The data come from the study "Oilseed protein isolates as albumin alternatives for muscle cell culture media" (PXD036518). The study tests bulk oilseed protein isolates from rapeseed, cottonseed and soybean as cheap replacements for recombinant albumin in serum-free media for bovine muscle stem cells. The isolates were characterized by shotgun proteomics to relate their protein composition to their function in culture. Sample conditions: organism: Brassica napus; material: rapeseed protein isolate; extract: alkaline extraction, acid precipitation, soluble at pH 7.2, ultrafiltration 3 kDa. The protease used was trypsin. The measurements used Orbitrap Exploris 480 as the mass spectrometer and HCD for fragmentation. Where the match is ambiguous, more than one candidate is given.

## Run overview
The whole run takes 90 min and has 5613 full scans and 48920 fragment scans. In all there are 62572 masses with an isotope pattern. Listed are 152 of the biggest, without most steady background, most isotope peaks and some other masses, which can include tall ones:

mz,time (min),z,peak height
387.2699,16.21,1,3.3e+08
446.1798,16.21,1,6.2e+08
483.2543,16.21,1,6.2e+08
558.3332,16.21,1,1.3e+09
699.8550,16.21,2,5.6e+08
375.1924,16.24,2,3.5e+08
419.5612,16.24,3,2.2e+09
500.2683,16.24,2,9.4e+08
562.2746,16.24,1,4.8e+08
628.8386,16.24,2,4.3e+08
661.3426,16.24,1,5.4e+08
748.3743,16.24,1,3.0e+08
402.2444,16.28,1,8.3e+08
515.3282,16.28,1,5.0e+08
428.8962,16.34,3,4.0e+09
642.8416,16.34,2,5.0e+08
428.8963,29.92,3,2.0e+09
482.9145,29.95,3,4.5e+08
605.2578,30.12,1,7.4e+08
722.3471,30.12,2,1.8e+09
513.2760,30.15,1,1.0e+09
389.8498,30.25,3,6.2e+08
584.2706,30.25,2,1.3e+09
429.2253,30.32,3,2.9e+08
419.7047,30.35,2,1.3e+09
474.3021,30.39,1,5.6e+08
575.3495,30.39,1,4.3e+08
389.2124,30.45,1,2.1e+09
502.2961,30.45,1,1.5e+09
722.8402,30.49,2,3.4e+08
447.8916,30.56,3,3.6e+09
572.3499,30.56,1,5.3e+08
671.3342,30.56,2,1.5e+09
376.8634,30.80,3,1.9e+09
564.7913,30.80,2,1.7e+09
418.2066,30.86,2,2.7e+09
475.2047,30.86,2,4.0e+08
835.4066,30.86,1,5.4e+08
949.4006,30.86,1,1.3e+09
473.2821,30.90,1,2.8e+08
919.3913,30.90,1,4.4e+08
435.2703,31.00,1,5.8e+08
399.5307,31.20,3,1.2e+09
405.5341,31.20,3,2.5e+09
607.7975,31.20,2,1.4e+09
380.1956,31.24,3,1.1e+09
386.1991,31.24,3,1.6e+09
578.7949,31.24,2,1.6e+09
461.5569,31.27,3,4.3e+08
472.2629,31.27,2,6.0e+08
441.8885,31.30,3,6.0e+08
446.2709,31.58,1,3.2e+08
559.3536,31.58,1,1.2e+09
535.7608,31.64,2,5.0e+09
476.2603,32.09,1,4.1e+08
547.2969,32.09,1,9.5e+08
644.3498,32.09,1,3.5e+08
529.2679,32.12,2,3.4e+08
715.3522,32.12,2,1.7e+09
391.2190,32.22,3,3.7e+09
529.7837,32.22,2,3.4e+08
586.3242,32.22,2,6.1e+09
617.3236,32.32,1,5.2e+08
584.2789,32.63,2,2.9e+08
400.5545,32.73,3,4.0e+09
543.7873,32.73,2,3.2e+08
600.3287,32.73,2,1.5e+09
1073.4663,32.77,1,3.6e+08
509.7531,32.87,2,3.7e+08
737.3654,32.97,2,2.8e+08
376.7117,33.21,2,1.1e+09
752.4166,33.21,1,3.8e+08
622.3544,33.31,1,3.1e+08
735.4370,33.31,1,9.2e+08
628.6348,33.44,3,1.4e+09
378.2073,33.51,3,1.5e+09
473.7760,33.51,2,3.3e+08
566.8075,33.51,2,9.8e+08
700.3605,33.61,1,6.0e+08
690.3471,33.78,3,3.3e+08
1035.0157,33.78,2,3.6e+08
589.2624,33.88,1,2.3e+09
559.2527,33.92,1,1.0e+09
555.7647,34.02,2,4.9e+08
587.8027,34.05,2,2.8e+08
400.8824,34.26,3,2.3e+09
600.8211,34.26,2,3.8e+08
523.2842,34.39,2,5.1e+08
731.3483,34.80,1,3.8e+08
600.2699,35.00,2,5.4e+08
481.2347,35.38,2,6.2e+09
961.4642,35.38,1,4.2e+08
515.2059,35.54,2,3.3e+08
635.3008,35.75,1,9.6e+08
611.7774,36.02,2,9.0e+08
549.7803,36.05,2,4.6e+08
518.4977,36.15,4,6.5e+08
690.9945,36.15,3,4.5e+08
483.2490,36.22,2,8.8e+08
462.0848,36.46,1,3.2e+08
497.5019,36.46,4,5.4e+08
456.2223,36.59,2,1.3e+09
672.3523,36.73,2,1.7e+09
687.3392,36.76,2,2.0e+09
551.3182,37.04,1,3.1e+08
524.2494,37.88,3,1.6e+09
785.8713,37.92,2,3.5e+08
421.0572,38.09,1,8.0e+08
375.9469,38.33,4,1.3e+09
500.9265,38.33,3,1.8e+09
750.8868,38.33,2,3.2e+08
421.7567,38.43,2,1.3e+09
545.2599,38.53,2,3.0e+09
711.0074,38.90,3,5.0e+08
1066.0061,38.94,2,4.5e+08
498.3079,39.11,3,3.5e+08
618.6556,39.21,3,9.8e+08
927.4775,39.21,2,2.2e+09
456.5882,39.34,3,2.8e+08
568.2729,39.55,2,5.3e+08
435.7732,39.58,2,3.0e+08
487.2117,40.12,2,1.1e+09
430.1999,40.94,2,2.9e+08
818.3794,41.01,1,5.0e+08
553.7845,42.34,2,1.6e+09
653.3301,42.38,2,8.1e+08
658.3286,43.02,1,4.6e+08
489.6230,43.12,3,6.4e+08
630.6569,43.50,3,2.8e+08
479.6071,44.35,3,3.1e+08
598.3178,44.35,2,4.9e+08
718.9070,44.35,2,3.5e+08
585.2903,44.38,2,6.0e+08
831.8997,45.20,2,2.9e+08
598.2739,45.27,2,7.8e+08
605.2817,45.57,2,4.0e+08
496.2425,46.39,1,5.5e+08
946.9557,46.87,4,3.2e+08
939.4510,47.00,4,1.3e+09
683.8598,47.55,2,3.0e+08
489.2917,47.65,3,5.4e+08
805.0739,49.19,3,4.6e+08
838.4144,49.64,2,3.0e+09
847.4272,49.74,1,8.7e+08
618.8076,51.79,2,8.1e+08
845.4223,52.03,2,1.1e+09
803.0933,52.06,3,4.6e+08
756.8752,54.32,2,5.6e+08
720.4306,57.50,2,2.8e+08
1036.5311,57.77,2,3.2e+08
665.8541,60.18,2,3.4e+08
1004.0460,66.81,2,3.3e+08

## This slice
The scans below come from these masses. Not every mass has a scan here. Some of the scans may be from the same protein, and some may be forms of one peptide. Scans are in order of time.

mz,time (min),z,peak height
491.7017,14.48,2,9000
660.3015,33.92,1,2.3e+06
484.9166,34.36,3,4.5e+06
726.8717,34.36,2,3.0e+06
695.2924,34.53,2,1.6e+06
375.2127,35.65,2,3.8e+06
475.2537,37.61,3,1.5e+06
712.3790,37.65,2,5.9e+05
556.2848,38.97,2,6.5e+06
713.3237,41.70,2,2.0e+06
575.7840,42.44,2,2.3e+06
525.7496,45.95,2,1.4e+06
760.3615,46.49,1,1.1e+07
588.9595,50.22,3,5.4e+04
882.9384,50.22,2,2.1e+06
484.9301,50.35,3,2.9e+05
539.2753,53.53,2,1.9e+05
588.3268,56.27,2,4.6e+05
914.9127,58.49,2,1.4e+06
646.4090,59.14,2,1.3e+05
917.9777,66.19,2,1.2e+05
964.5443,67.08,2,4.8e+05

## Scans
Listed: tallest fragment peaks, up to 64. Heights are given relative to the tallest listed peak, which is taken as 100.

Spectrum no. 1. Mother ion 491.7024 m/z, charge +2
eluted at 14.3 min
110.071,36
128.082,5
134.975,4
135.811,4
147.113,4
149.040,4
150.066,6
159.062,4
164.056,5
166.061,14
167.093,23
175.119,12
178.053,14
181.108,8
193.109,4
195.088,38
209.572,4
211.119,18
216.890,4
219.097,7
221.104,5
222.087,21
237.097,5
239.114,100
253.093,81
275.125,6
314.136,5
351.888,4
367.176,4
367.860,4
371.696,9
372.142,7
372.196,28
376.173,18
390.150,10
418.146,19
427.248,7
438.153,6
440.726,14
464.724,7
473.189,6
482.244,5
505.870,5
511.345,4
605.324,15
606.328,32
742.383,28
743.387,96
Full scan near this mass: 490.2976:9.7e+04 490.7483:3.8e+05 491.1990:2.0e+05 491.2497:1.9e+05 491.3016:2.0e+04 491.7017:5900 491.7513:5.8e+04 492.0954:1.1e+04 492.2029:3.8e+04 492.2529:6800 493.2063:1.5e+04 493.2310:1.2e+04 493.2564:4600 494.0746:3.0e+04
Annotated peaks: -
Candidate peptides: no peptide assigned

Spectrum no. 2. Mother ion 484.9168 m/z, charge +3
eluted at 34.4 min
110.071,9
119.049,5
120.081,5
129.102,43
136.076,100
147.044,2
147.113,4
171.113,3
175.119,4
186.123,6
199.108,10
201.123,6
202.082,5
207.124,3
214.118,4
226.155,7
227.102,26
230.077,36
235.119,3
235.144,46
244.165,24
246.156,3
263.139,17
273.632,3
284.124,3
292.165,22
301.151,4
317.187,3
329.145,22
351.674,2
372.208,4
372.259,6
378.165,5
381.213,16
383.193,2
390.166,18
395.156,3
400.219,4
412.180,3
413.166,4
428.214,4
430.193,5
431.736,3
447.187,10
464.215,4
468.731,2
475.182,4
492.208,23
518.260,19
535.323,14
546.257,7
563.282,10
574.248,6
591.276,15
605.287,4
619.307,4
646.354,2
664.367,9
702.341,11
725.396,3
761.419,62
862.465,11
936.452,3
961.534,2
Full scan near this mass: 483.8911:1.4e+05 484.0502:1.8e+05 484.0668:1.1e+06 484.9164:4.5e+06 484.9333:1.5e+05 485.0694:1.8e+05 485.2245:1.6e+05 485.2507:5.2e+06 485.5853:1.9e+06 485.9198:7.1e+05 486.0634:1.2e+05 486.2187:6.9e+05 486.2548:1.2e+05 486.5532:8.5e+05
Annotated peaks:
147.113 y1 +K
244.165 y2 +P
372.259 y3 +K
535.323 y4 +Y
664.367 y5 +E
761.419 y6 +P
381.213 y6++
862.465 y7 +T
431.736 y7++
961.534 y8 +V
263.139 b2 +YV
378.165 b3 +D
492.208 b4 +N
591.276 b5 +V
605.287 b10++
129.102 y1-H2O
226.155 y2-H2O
646.354 y5-H2O
372.208 y6-H2O++
475.182 b4-NH3
574.248 b5-NH3
235.144 a2
464.215 a4
563.282 a5
171.113 int TP-CO
186.123 int NV-CO
199.108 int TP
201.123 int VT
202.082 int DN-CO
214.118 int NV
227.102 int PE
230.077 int DN
292.165 int YK
329.145 int VDN
390.166 int PEY
428.214 int VDNV
430.193 int DNVT
518.260 int PEYK
136.076 Imm-Y
Candidate peptides:
* YVDNVTPEYKPK (99%)
Source protein: ATP synthase subunit d, mitochondrial (BnaA04g05550D, A0A078DNQ5)

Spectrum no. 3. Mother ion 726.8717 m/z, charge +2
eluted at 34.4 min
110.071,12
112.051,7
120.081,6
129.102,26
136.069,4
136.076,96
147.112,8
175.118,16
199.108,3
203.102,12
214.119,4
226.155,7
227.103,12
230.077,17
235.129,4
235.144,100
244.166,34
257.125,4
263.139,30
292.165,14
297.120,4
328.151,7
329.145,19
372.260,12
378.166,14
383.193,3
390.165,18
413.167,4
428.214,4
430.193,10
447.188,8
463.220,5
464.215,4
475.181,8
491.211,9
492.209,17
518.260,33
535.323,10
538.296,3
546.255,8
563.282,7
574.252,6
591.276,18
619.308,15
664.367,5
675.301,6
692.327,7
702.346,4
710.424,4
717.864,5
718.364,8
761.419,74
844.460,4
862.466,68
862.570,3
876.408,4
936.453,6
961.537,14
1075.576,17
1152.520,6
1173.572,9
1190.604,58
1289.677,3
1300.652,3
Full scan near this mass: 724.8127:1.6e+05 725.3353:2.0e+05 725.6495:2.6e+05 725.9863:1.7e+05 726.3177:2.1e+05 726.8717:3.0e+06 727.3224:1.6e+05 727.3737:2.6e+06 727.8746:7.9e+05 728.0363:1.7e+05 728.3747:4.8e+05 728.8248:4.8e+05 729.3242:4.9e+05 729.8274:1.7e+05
The same neutral mass as scan 2, at another charge and at about the same time. Recurring here: scan 2's y1, y2, y3, y4, y5, y6, y7 and y8.
Annotated peaks:
147.112 y1 +K
244.166 y2 +P
372.260 y3 +K
535.323 y4 +Y
664.367 y5 +E
761.419 y6 +P
862.466 y7 +T
961.537 y8 +V
1075.576 y9 +N
538.296 y9++
1190.604 y10 +D
1289.677 y11 +V
263.139 b2 +YV
378.166 b3 +D
492.209 b4 +N
591.276 b5 +V
692.327 b6 +T
129.102 y1-H2O
226.155 y2-H2O
844.460 y7-H2O
1173.572 y10-NH3
475.181 b4-NH3
574.252 b5-NH3
675.301 b6-NH3
235.144 a2
464.215 a4
563.282 a5
717.864 precursor-H2O++
718.364 precursor-NH3++
199.108 int TP
214.119 int NV
227.103 int PE
230.077 int DN
292.165 int YK
328.151 int TPE
329.145 int VDN
390.165 int PEY
428.214 int VDNV
430.193 int DNVT
491.211 int TPEY
518.260 int PEYK
136.076 Imm-Y
Candidate peptides:
* YVDNVTPEYKPK (99%)
Source protein: ATP synthase subunit d, mitochondrial (BnaA04g05550D, A0A078DNQ5)

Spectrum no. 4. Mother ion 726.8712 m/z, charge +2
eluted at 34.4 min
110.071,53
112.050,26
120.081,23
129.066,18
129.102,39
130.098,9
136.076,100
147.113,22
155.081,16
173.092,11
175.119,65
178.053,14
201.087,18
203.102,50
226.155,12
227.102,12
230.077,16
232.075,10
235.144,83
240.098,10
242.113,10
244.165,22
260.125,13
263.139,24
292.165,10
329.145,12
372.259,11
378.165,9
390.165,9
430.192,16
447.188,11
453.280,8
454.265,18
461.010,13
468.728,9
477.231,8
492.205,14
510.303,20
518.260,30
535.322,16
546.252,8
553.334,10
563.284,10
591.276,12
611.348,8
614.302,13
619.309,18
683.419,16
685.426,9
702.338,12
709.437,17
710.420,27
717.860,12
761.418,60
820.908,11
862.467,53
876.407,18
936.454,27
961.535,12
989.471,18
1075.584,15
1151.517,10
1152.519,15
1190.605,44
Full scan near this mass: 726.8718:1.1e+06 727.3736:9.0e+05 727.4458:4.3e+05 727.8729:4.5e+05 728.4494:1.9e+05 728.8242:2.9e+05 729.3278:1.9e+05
Same neutral mass as scan 2, at another charge and at about the same time. The peaks in common include that scan's b5, y1, y2, y3, y4, y6, y7 and y8.
Annotated peaks:
147.113 y1 +K
244.165 y2 +P
372.259 y3 +K
535.322 y4 +Y
761.418 y6 +PE
862.467 y7 +T
961.535 y8 +V
1075.584 y9 +N
1190.605 y10 +D
263.139 b2 +YV
378.165 b3 +D
492.205 b4 +N
591.276 b5 +V
129.102 y1-H2O
226.155 y2-H2O
235.144 a2
563.284 a5
717.860 precursor-H2O++
329.145 int VDN
390.165 int PEY
430.192 int DNVT
518.260 int PEYK
136.076 Imm-Y
Candidate peptides:
* YVDNVTPEYKPK (99%)
Source protein: ATP synthase subunit d, mitochondrial (BnaA04g05550D, A0A078DNQ5)

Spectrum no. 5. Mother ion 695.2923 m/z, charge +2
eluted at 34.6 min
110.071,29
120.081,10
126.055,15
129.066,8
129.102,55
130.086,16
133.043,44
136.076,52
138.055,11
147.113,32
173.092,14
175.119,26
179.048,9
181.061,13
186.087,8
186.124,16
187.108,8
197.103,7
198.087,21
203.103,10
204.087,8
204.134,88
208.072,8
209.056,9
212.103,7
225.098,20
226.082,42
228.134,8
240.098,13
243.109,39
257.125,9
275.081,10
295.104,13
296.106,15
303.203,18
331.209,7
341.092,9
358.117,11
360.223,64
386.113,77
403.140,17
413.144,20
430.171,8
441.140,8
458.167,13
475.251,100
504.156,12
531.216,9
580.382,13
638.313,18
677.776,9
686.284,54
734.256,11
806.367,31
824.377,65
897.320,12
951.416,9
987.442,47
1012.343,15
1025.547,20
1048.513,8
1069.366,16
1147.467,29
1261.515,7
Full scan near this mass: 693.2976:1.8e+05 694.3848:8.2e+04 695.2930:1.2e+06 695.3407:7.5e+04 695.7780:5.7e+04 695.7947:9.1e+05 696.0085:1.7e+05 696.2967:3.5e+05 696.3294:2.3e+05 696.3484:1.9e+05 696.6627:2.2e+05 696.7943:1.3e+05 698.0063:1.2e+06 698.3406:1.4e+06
Annotated peaks:
175.119 y1 +R
987.442 y9
1147.467 y10 +C[Carbamidomethyl]
1261.515 y11 +N
129.066 b2 +AG
243.109 b3 +N
403.140 b4 +C[Carbamidomethyl]
225.098 b3-H2O
226.082 b3-NH3
386.113 b4-NH3
686.284 precursor-H2O++
110.071 Imm-H
133.043 Imm-C(cam)
Candidate peptides:
* AGNC[Carbamidomethyl]SVC[Carbamidomethyl]HNTGGR (40%)
* anything else (60%)
Source protein: non-specific serine/threonine protein kinase (LOC100305407, C6ZRR9, Glycine max), if the peptide is right

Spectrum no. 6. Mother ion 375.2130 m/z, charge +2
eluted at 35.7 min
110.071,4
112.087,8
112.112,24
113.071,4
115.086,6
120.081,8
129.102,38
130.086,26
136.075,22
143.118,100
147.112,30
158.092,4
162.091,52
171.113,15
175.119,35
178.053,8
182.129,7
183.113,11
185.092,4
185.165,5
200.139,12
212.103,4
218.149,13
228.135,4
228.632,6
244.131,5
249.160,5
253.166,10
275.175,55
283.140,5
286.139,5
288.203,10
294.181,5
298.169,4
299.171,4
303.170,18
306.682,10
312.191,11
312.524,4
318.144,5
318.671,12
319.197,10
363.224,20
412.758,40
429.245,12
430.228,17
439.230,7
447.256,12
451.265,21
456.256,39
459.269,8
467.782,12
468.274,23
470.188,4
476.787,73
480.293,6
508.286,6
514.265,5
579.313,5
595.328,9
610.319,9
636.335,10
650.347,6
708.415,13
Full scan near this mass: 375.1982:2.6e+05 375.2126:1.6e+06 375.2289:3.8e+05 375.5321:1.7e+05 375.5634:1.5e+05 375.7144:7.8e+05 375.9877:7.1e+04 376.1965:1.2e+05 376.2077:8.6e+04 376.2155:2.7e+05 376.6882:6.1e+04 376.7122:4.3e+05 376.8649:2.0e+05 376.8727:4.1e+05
Annotated peaks:
147.112 y1 +K
218.149 y2 +A
579.313 y5 +DVF
650.347 y6 +A
171.113 b2 +VA
286.139 b3 +D
129.102 y1-H2O
130.086 y1-NH3
200.139 y2-H2O
447.256 y4-NH3
514.265 b5-H2O
143.118 a2
120.081 Imm-F
Candidate peptides:
* VADVFAK (50%)
* anything else (50%)

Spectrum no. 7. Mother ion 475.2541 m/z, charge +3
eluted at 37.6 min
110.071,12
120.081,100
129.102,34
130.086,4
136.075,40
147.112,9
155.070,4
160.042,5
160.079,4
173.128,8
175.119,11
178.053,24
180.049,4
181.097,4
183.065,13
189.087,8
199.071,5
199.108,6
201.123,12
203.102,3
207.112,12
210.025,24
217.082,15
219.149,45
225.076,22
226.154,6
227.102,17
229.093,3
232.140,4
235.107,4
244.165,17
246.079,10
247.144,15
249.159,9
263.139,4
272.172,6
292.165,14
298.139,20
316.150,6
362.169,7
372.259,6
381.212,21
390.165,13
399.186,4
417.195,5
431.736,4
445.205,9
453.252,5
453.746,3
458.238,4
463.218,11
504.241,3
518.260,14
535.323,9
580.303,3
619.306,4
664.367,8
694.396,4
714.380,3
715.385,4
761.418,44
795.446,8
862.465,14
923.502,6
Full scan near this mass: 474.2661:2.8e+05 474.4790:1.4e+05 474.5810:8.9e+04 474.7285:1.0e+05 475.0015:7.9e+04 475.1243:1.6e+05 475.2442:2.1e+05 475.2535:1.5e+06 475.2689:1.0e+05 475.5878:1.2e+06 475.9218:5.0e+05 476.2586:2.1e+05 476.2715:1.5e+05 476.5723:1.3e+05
Annotated peaks:
147.112 y1 +K
244.165 y2 +P
372.259 y3 +K
535.323 y4 +Y
664.367 y5 +E
761.418 y6 +P
381.212 y6++
862.465 y7 +T
431.736 y7++
247.144 b2 +FV
362.169 b3 +D
463.218 b4 +T
129.102 y1-H2O
130.086 y1-NH3
226.154 y2-H2O
580.303 y10-H2O++
445.205 b4-H2O
219.149 a2
173.128 int TV-CO
181.097 int TP-H2O
189.087 int DT-CO
199.071 int DT-H2O
199.108 int TP
201.123 int TV
217.082 int DT
227.102 int PE
292.165 int YK
298.139 int VDT-H2O
316.150 int VDT
390.165 int PEY
417.195 int DTVT
518.260 int PEYK
120.081 Imm-F
136.075 Imm-Y
Candidate peptides:
* FVDTVTPEYKPK (99%)
Source protein: a variant or close relative of ATP synthase subunit d, mitochondrial (BnaA04g05550D, A0A078DNQ5)

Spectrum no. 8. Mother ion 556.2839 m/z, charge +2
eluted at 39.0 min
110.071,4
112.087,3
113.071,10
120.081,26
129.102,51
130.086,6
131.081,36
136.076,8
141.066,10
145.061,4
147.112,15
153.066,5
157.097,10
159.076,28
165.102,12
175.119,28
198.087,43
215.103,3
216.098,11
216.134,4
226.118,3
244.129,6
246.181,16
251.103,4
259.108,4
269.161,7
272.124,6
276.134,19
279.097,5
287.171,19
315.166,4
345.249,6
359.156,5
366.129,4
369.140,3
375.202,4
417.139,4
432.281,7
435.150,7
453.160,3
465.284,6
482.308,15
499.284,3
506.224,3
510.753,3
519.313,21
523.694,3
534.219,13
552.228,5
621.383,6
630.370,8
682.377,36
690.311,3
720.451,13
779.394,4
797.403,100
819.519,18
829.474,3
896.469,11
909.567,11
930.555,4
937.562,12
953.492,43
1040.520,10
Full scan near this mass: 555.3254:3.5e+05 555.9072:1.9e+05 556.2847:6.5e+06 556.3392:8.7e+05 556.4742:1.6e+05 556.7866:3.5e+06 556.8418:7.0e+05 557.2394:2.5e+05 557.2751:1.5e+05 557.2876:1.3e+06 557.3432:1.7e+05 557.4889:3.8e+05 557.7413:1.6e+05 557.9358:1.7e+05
Annotated peaks:
147.112 y1 +K
246.181 y2 +V
345.249 y3 +V
432.281 y4 +S
519.313 y5 +S
682.377 y6 +Y
797.403 y7 +D
896.469 y8 +V
953.492 y9 +G
1040.520 y10 +S
159.076 b2 +AS
216.098 b3 +G
315.166 b4 +V
129.102 y1-H2O
130.086 y1-NH3
779.394 y7-H2O
141.066 b2-H2O
198.087 b3-H2O
131.081 a2
287.171 a4
145.061 int SG
157.097 int GV
215.103 int VD
226.118 int SGV-H2O
244.129 int SGV
251.103 int YS
272.124 int GVD
279.097 int DY
359.156 int SGVD
366.129 int DYS
453.160 int DYSS
136.076 Imm-Y
Candidate peptides:
* ASGVDYSSVVK (99%)
Source protein: hypothetical protein (DARMORV10_C05P43960.1, A0A816L454)

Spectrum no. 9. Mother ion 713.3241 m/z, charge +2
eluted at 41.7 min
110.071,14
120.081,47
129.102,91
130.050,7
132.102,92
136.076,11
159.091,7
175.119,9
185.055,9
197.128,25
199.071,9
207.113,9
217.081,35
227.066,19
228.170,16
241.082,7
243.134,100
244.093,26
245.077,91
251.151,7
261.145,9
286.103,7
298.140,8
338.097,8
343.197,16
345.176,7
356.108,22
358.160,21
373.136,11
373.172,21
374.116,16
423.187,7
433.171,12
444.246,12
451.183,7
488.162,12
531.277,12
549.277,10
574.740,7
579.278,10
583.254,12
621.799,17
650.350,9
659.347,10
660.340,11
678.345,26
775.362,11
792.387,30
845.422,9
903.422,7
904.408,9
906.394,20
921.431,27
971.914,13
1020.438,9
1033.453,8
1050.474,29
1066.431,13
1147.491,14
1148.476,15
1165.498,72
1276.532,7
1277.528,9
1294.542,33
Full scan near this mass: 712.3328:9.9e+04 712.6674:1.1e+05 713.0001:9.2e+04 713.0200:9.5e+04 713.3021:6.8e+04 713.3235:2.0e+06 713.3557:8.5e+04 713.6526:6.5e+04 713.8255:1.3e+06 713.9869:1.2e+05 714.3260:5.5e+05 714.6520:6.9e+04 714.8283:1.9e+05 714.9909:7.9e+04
Annotated peaks:
132.102 y1 +L
261.145 y2 +E
228.170 b2 +VK
343.197 b3 +D
444.246 b4 +T
531.277 b5 +S
678.345 b6 +F
792.387 b7 +N
921.431 b8 +E
1050.474 b9 +E
1165.498 b10 +D
583.254 b10++
1294.542 b11 +E
243.134 y2-H2O
358.160 y3-H2O
660.340 b6-H2O
775.362 b7-NH3
903.422 b8-H2O
904.408 b8-NH3
1033.453 b9-NH3
1147.491 b10-H2O
1148.476 b10-NH3
574.740 b10-NH3++
1276.532 b11-H2O
650.350 a6
199.071 int DT-H2O
217.081 int DT
227.066 int ED-H2O
244.093 int NE
245.077 int ED
345.176 int KDT
373.136 int NEE
451.183 int DTSF
488.162 int NEED
120.081 Imm-F
1277.528 b11-H2O isotope
Candidate peptides:
* VKDTSFNEEDEL (98%)
Source protein: hypothetical protein (DARMORV10_C03P48910.1, A0A816I6M6)

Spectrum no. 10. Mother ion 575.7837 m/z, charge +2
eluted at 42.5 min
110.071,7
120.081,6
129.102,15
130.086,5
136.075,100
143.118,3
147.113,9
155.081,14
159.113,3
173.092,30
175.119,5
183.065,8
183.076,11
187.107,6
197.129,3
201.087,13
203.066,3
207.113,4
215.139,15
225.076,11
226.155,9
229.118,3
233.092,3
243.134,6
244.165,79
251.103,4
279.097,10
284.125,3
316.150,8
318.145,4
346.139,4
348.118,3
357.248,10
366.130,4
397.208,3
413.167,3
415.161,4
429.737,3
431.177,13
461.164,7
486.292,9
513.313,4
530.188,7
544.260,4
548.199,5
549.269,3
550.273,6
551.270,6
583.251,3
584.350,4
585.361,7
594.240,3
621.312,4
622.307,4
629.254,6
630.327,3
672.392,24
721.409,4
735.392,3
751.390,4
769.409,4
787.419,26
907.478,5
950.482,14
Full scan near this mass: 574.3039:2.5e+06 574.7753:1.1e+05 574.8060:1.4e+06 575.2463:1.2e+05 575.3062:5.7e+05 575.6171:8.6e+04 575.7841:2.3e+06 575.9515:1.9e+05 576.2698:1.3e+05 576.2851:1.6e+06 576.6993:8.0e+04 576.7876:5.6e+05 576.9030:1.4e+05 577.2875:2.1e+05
Annotated peaks:
147.113 y1 +K
244.165 y2 +P
357.248 y3 +I
486.292 y4 +E
585.361 y5 +V
672.392 y6 +S
787.419 y7 +D
950.482 y8 +Y
201.087 b2 +EA
129.102 y1-H2O
130.086 y1-NH3
226.155 y2-H2O
769.409 y7-H2O
183.076 b2-H2O
346.139 b3-H2O
461.164 b4-H2O
548.199 b5-H2O
173.092 a2
159.113 int SV-CO
187.107 int SV
203.066 int DS
215.139 int EI-CO
229.118 int VE
243.134 int EI
251.103 int YD-CO
279.097 int YD
316.150 int SVE
348.118 int YDS-H2O
366.130 int YDS
431.177 int DSVE
136.075 Imm-Y
Candidate peptides:
* EAYDSVEIPK (99%)
Source protein: ATP synthase subunit d, mitochondrial (BnaA04g05550D, A0A078DNQ5)

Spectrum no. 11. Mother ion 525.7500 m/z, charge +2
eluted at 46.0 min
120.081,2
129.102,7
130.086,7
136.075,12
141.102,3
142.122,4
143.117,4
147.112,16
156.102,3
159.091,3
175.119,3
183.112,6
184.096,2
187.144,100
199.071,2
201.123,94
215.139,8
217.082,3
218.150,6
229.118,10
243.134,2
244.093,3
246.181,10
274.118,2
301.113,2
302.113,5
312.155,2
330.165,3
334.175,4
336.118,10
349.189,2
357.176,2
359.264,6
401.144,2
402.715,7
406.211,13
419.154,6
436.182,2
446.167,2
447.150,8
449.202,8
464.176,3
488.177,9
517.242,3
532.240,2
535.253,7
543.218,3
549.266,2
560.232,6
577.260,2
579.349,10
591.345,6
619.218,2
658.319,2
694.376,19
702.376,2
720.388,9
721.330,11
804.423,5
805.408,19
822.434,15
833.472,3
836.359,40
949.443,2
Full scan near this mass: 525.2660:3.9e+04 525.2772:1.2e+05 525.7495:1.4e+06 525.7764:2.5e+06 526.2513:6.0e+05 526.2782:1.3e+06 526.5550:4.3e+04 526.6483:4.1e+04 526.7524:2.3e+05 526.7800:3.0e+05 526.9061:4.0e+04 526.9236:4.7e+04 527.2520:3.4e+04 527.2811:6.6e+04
Annotated peaks:
147.112 y1 +K
218.150 y2 +A
349.189 y3 +M
406.211 y4 +G
535.253 y5 +E
721.330 y6 +W
836.359 y7 +D
949.443 y8 +I
215.139 b2 +TI
330.165 b3 +D
129.102 y1-H2O
130.086 y1-NH3
201.123 y2-NH3
312.155 b3-H2O
187.144 a2
274.118 int DW-CO
302.113 int DW
488.177 int DWEG
159.091 Imm-W
Candidate peptides:
* TIDWEGMAK (99%)
Source protein: ATP synthase subunit d, mitochondrial (BnaA04g05550D, A0A078DNQ5)
Probably mixed in: DLQDGYLVK (2+, m/z 525.78): b2 229.118, y2 246.181, b3 357.176, y3 359.264, y5 579.349, y6 694.376, y7 822.434

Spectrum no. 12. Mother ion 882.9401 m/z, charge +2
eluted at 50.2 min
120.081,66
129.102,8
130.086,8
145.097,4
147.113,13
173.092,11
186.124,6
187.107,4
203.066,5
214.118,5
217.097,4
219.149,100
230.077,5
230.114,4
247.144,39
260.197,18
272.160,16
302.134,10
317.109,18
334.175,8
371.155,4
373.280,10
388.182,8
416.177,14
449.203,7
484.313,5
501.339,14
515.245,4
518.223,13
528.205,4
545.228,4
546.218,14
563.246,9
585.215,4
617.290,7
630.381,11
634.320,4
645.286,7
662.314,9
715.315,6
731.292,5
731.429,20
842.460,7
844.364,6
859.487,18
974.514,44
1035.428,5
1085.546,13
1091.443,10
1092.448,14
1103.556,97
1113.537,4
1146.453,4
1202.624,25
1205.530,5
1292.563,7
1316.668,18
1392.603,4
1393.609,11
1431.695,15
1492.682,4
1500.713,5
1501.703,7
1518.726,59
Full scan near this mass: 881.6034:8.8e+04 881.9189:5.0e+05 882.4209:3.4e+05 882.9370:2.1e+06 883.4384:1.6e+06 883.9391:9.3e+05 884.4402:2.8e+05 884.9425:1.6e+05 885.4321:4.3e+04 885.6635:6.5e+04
Annotated peaks:
147.113 y1 +K
260.197 y2 +L
373.280 y3 +I
501.339 y4 +Q
630.381 y5 +E
731.429 y6 +T
859.487 y7 +Q
974.514 y8 +D
1103.556 y9 +E
1202.624 y10 +V
1316.668 y11 +N
1431.695 y12 +D
1518.726 y13 +S
247.144 b2 +FV
334.175 b3 +S
449.203 b4 +D
563.246 b5 +N
662.314 b6 +V
129.102 y1-H2O
130.086 y1-NH3
484.313 y4-NH3
842.460 y7-NH3
1085.546 y9-H2O
1500.713 y13-H2O
1501.703 y13-NH3
546.218 b5-NH3
645.286 b6-NH3
219.149 a2
634.320 a6
186.124 int NV-CO
187.107 int VS
203.066 int SD
214.118 int NV
230.077 int DN
230.114 int QT
302.134 int VSD
317.109 int SDN
416.177 int VSDN
120.081 Imm-F
Candidate peptides:
* FVSDNVEDQTEQILK (99%)
Source protein: hypothetical protein (DARMORV10_C05P43960.1, A0A816L454)

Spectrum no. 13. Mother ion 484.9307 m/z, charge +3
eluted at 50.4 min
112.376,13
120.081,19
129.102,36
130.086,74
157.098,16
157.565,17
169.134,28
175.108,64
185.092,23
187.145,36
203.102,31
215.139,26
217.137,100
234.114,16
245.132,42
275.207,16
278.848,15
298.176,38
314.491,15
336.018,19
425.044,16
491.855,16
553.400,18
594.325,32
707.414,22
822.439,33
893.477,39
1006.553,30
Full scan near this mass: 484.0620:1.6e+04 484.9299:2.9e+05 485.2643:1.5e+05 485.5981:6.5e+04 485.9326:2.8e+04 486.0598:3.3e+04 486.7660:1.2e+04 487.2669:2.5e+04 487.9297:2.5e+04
Annotated peaks:
275.207 y2 +KK
594.325 y5 +GDF
707.414 y6 +L
822.439 y7 +D
893.477 y8 +A
1006.553 y9 +L
203.102 b2 +TT
129.102 y1-H2O
130.086 y1-NH3
185.092 b2-H2O
298.176 b3-H2O
175.108 a2
187.145 int TI-CO
215.139 int TI
217.137 int IM-CO
245.132 int IM
120.081 Imm-F
Candidate peptides:
* TTIMLADLGDFKK (99%)
Source protein: hypothetical protein (DARMORV10_C05P43960.1, A0A816L454)

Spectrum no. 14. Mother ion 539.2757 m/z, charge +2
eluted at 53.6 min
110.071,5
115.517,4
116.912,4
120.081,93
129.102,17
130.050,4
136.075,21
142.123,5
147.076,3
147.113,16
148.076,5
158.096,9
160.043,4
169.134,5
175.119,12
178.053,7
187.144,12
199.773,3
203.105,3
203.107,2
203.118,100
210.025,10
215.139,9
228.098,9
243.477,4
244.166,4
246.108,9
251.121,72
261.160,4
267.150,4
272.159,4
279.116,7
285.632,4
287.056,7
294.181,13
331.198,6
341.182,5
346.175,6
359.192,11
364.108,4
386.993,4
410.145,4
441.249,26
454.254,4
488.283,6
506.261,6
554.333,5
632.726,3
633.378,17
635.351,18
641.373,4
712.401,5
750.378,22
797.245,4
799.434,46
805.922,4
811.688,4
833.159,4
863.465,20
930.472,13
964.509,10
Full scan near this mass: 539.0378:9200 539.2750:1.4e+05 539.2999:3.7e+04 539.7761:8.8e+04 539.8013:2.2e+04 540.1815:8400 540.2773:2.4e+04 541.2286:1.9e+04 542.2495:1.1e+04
Annotated peaks:
147.113 y1 +K
294.181 y2 +F
441.249 y3 +F
554.333 y4 +I
712.401 y6 +SA
799.434 y7 +S
930.472 y8 +M
279.116 b2 +FM
129.102 y1-H2O
251.121 a2
228.098 int SSA-H2O
246.108 int SSA
272.159 int SAI
359.192 int SSAI
120.081 Imm-F
Candidate peptides:
* FMSSAIFFK (99%)
Source protein: Thioredoxin H-type 2 (THL-2, Q39362)
Probably mixed in: LTIDFIAER (2+, m/z 539.30): y1 175.119, b2 215.139, y4 488.283, y5 635.351, y6 750.378, y7 863.465, y8 964.509

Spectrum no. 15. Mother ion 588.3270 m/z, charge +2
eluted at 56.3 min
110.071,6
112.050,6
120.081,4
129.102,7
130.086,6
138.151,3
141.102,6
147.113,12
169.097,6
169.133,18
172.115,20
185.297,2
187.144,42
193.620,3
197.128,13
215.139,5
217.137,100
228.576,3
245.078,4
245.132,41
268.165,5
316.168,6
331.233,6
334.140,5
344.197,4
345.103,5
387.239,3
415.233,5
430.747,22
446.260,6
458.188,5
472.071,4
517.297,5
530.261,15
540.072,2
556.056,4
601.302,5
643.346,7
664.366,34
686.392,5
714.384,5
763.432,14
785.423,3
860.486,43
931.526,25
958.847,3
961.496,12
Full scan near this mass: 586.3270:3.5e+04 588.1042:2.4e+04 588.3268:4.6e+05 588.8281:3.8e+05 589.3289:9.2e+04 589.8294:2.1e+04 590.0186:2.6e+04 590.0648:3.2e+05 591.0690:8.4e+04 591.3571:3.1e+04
Annotated peaks:
147.113 y1 +K
331.233 y3 +LA
446.260 y4 +D
517.297 y5 +A
664.366 y6 +F
763.432 y7 +V
860.486 y8 +P
430.747 y8++
931.526 y9 +A
245.132 b2 +MI
316.168 b3 +A
129.102 y1-H2O
130.086 y1-NH3
217.137 a2
141.102 int AP-CO
169.097 int AP
169.133 int PV-CO
197.128 int PV
268.165 int APV
334.140 int FAD
344.197 int PVF
415.233 int APVF
530.261 int PVFAD
643.346 int PVFADL
120.081 Imm-F
Candidate peptides:
* MIAPVFADLAK (99%)
Source protein: Thioredoxin H-type 2 (THL-2, Q39362)

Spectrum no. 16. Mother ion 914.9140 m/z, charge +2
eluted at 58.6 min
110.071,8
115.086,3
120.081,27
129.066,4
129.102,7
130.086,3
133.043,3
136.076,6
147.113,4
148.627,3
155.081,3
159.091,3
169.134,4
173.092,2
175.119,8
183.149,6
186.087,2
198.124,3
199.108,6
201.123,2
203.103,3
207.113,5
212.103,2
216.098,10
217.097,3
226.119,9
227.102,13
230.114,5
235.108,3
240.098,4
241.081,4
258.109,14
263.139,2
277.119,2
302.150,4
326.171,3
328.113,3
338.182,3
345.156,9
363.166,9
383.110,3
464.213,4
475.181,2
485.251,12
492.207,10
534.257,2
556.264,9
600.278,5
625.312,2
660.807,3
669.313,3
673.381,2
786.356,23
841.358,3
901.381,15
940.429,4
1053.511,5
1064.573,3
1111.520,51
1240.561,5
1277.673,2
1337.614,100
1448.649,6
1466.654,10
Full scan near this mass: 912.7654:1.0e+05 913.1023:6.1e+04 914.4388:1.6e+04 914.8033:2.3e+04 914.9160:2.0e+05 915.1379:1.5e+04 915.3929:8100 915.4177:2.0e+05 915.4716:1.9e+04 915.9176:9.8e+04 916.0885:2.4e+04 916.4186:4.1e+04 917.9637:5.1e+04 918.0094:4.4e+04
Annotated peaks:
175.119 y1 +R
338.182 y2 +Y
485.251 y3 +F
600.278 y4 +D
786.356 y5 +W
901.381 y6 +D
1111.520 y8 +PI
556.264 y8++
1240.561 y9 +E
1337.614 y10 +P
669.313 y10++
1466.654 y11 +E
235.108 b2 +FS
363.166 b3 +Q
492.207 b4 +E
1448.649 y11-H2O
217.097 b2-H2O
345.156 b3-H2O
475.181 b4-NH3
207.113 a2
464.213 a4
199.108 int EP-CO
216.098 int SQ
227.102 int EP
230.114 int QE-CO
240.098 int QE-H2O
258.109 int QE
326.171 int PID
120.081 Imm-F
136.076 Imm-Y
159.091 Imm-W
Candidate peptides:
* FSQEPEPIDWDFYR (99%)
Source protein: ATP synthase subunit d, mitochondrial (BnaA04g05550D, A0A078DNQ5)

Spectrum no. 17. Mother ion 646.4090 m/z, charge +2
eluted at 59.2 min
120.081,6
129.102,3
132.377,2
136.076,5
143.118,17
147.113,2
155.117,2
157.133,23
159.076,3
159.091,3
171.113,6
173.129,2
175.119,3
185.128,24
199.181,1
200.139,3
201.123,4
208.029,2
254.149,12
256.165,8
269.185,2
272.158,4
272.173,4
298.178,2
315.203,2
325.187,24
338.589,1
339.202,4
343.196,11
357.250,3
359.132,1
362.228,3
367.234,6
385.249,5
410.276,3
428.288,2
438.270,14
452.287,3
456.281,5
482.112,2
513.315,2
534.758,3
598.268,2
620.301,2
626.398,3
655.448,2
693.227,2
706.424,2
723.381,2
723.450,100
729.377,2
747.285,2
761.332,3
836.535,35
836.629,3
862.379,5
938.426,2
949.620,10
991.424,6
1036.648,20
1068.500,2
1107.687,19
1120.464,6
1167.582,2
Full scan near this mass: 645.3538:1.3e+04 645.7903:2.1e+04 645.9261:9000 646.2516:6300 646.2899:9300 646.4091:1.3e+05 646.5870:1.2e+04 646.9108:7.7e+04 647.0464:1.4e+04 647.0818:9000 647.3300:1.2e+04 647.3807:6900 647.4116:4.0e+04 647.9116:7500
Annotated peaks:
175.119 y1 +R
272.173 y2 +P
513.315 y4 +QI
626.398 y5 +L
723.450 y6 +P
362.228 y6++
836.535 y7 +I
949.620 y8 +I
1036.648 y9 +S
1107.687 y10 +A
185.128 b2 +AI
256.165 b3 +A
343.196 b4 +S
456.281 b5 +I
706.424 y6-NH3
325.187 b4-H2O
438.270 b5-H2O
157.133 a2
315.203 a4
428.288 a5
159.076 int AS
173.129 int SI-CO
201.123 int SI
254.149 int IAS-H2O
272.158 int IAS
339.202 int PLQ
452.287 int IPLQ
Candidate peptides:
* AIASIIPLQIPR (99%)
Source protein: BnaC05g02990D protein (BnaC05g02990D, A0A078FZ02)

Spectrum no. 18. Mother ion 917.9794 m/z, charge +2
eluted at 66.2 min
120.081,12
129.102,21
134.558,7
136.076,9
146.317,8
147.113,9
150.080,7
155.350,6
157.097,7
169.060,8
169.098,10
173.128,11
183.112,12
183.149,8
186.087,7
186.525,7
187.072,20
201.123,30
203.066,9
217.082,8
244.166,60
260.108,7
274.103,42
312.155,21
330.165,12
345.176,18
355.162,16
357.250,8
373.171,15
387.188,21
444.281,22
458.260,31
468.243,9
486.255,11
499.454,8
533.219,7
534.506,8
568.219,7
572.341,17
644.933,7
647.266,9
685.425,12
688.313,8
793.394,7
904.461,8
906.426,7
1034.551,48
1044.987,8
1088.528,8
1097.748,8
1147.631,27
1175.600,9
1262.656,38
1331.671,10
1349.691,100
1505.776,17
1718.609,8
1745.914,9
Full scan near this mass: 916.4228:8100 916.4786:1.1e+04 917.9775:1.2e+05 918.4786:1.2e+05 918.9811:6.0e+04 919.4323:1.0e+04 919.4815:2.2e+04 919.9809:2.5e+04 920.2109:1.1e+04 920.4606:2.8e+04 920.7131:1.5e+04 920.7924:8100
Annotated peaks:
147.113 y1 +K
244.166 y2 +P
357.250 y3 +L
444.281 y4 +S
572.341 y5 +Q
685.425 y6 +L
1034.551 y9 +DSF
1147.631 y10 +L
1262.656 y11 +D
1349.691 y12 +S
1505.776 y14 +GV
201.123 b2 +LS
330.165 b3 +E
387.188 b4 +G
486.255 b5 +V
688.313 b7 +SD
129.102 y1-H2O
1331.671 y12-H2O
183.112 b2-H2O
312.155 b3-H2O
468.243 b5-H2O
173.128 a2
458.260 a5
157.097 int GV
169.060 int EG-H2O
187.072 int EG
203.066 int SD
217.082 int SE
274.103 int SEG
373.171 int SEGV
120.081 Imm-F
Candidate peptides:
* LSEGVSDLDSFLQSLPK (99%)
Source protein: BnaC05g02990D protein (BnaC05g02990D, A0A078FZ02)

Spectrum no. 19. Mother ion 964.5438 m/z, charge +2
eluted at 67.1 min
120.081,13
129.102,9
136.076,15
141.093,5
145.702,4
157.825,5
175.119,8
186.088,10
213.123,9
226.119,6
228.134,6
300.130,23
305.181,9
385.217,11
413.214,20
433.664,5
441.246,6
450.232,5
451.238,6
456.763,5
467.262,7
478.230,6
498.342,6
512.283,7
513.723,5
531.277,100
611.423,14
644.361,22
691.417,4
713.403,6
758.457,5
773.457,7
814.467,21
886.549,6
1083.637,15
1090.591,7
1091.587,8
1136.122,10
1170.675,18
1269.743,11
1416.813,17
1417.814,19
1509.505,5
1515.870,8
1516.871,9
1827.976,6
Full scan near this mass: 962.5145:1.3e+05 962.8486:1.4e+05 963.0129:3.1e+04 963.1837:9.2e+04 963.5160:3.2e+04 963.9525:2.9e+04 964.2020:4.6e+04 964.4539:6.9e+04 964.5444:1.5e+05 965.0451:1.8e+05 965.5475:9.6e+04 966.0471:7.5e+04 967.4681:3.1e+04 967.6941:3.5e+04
Annotated peaks:
305.181 y3 +TGK
531.277 y5 +PE
644.361 y6 +I
814.467 y8 +GL
1083.637 y11 +GVL
1170.675 y12 +S
1269.743 y13 +V
1416.813 y14 +F
1515.870 y15 +V
186.088 b2 +AN
300.130 b3 +N
413.214 b4 +L
512.283 b5 +V
129.102 y1-H2O
385.217 a4
228.134 int NL
441.246 int NNLV
120.081 Imm-F
1417.814 y14 isotope
1516.871 y15 isotope
Candidate peptides:
* ANNLVFVSGVLGLIPETGK (99%)
Source protein: hypothetical protein (DARMORV10_C05P43960.1, A0A816L454)

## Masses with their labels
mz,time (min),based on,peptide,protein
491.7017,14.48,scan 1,unknown,-
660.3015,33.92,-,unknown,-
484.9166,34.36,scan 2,YVDNVTPEYKPK,"ATP synthase subunit d, mitochondrial (A0A078DNQ5)"
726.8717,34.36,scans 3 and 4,YVDNVTPEYKPK,"ATP synthase subunit d, mitochondrial (A0A078DNQ5)"
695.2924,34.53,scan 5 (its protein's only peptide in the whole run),AGNC[Carbamidomethyl]SVC[Carbamidomethyl]HNTGGR (only a guess),"non-specific serine/threonine protein kinase (C6ZRR9), if the peptide is right (rests on one peptide)"
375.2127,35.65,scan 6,VADVFAK (uncertain),-
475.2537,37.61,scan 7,FVDTVTPEYKPK,"a variant or close relative of ATP synthase subunit d, mitochondrial (A0A078DNQ5)"
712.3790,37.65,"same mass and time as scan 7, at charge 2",FVDTVTPEYKPK,"a variant or close relative of ATP synthase subunit d, mitochondrial (A0A078DNQ5)"
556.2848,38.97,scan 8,ASGVDYSSVVK,hypothetical protein (A0A816L454)
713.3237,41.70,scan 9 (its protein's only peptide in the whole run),VKDTSFNEEDEL,hypothetical protein (A0A816I6M6) (rests on one peptide)
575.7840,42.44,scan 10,EAYDSVEIPK,"ATP synthase subunit d, mitochondrial (A0A078DNQ5)"
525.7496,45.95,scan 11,TIDWEGMAK,"ATP synthase subunit d, mitochondrial (A0A078DNQ5)"
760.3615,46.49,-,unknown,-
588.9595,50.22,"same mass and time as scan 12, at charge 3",FVSDNVEDQTEQILK,hypothetical protein (A0A816L454)
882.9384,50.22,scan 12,FVSDNVEDQTEQILK,hypothetical protein (A0A816L454)
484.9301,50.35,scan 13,TTIMLADLGDFKK,hypothetical protein (A0A816L454)
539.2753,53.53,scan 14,FMSSAIFFK,THL-2
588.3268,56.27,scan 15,MIAPVFADLAK,THL-2
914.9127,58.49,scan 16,FSQEPEPIDWDFYR,"ATP synthase subunit d, mitochondrial (A0A078DNQ5)"
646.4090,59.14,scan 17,AIASIIPLQIPR,BnaC05g02990D protein (A0A078FZ02)
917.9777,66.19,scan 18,LSEGVSDLDSFLQSLPK,BnaC05g02990D protein (A0A078FZ02)
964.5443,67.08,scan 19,ANNLVFVSGVLGLIPETGK,hypothetical protein (A0A816L454)

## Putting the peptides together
- Scans 2, 3, 4, 7, 10, 11 and 16: 5 peptides of ATP synthase subunit d, mitochondrial (BnaA04g05550D, A0A078DNQ5) or of its close relatives.
- Scans 8, 12, 13 and 19: 4 peptides of hypothetical protein (DARMORV10_C05P43960.1, A0A816L454). These scans cover residues 370-403 and 411-434 of its 472 residues.
- Scans 14 and 15: 2 peptides of Thioredoxin H-type 2 (THL-2, Q39362). These scans cover residues 45-55 and 57-65 of its 119 residues.
- Scans 17 and 18: 2 peptides of BnaC05g02990D protein (BnaC05g02990D, A0A078FZ02). These scans cover residues 49-60 and 204-220 of its 504 residues.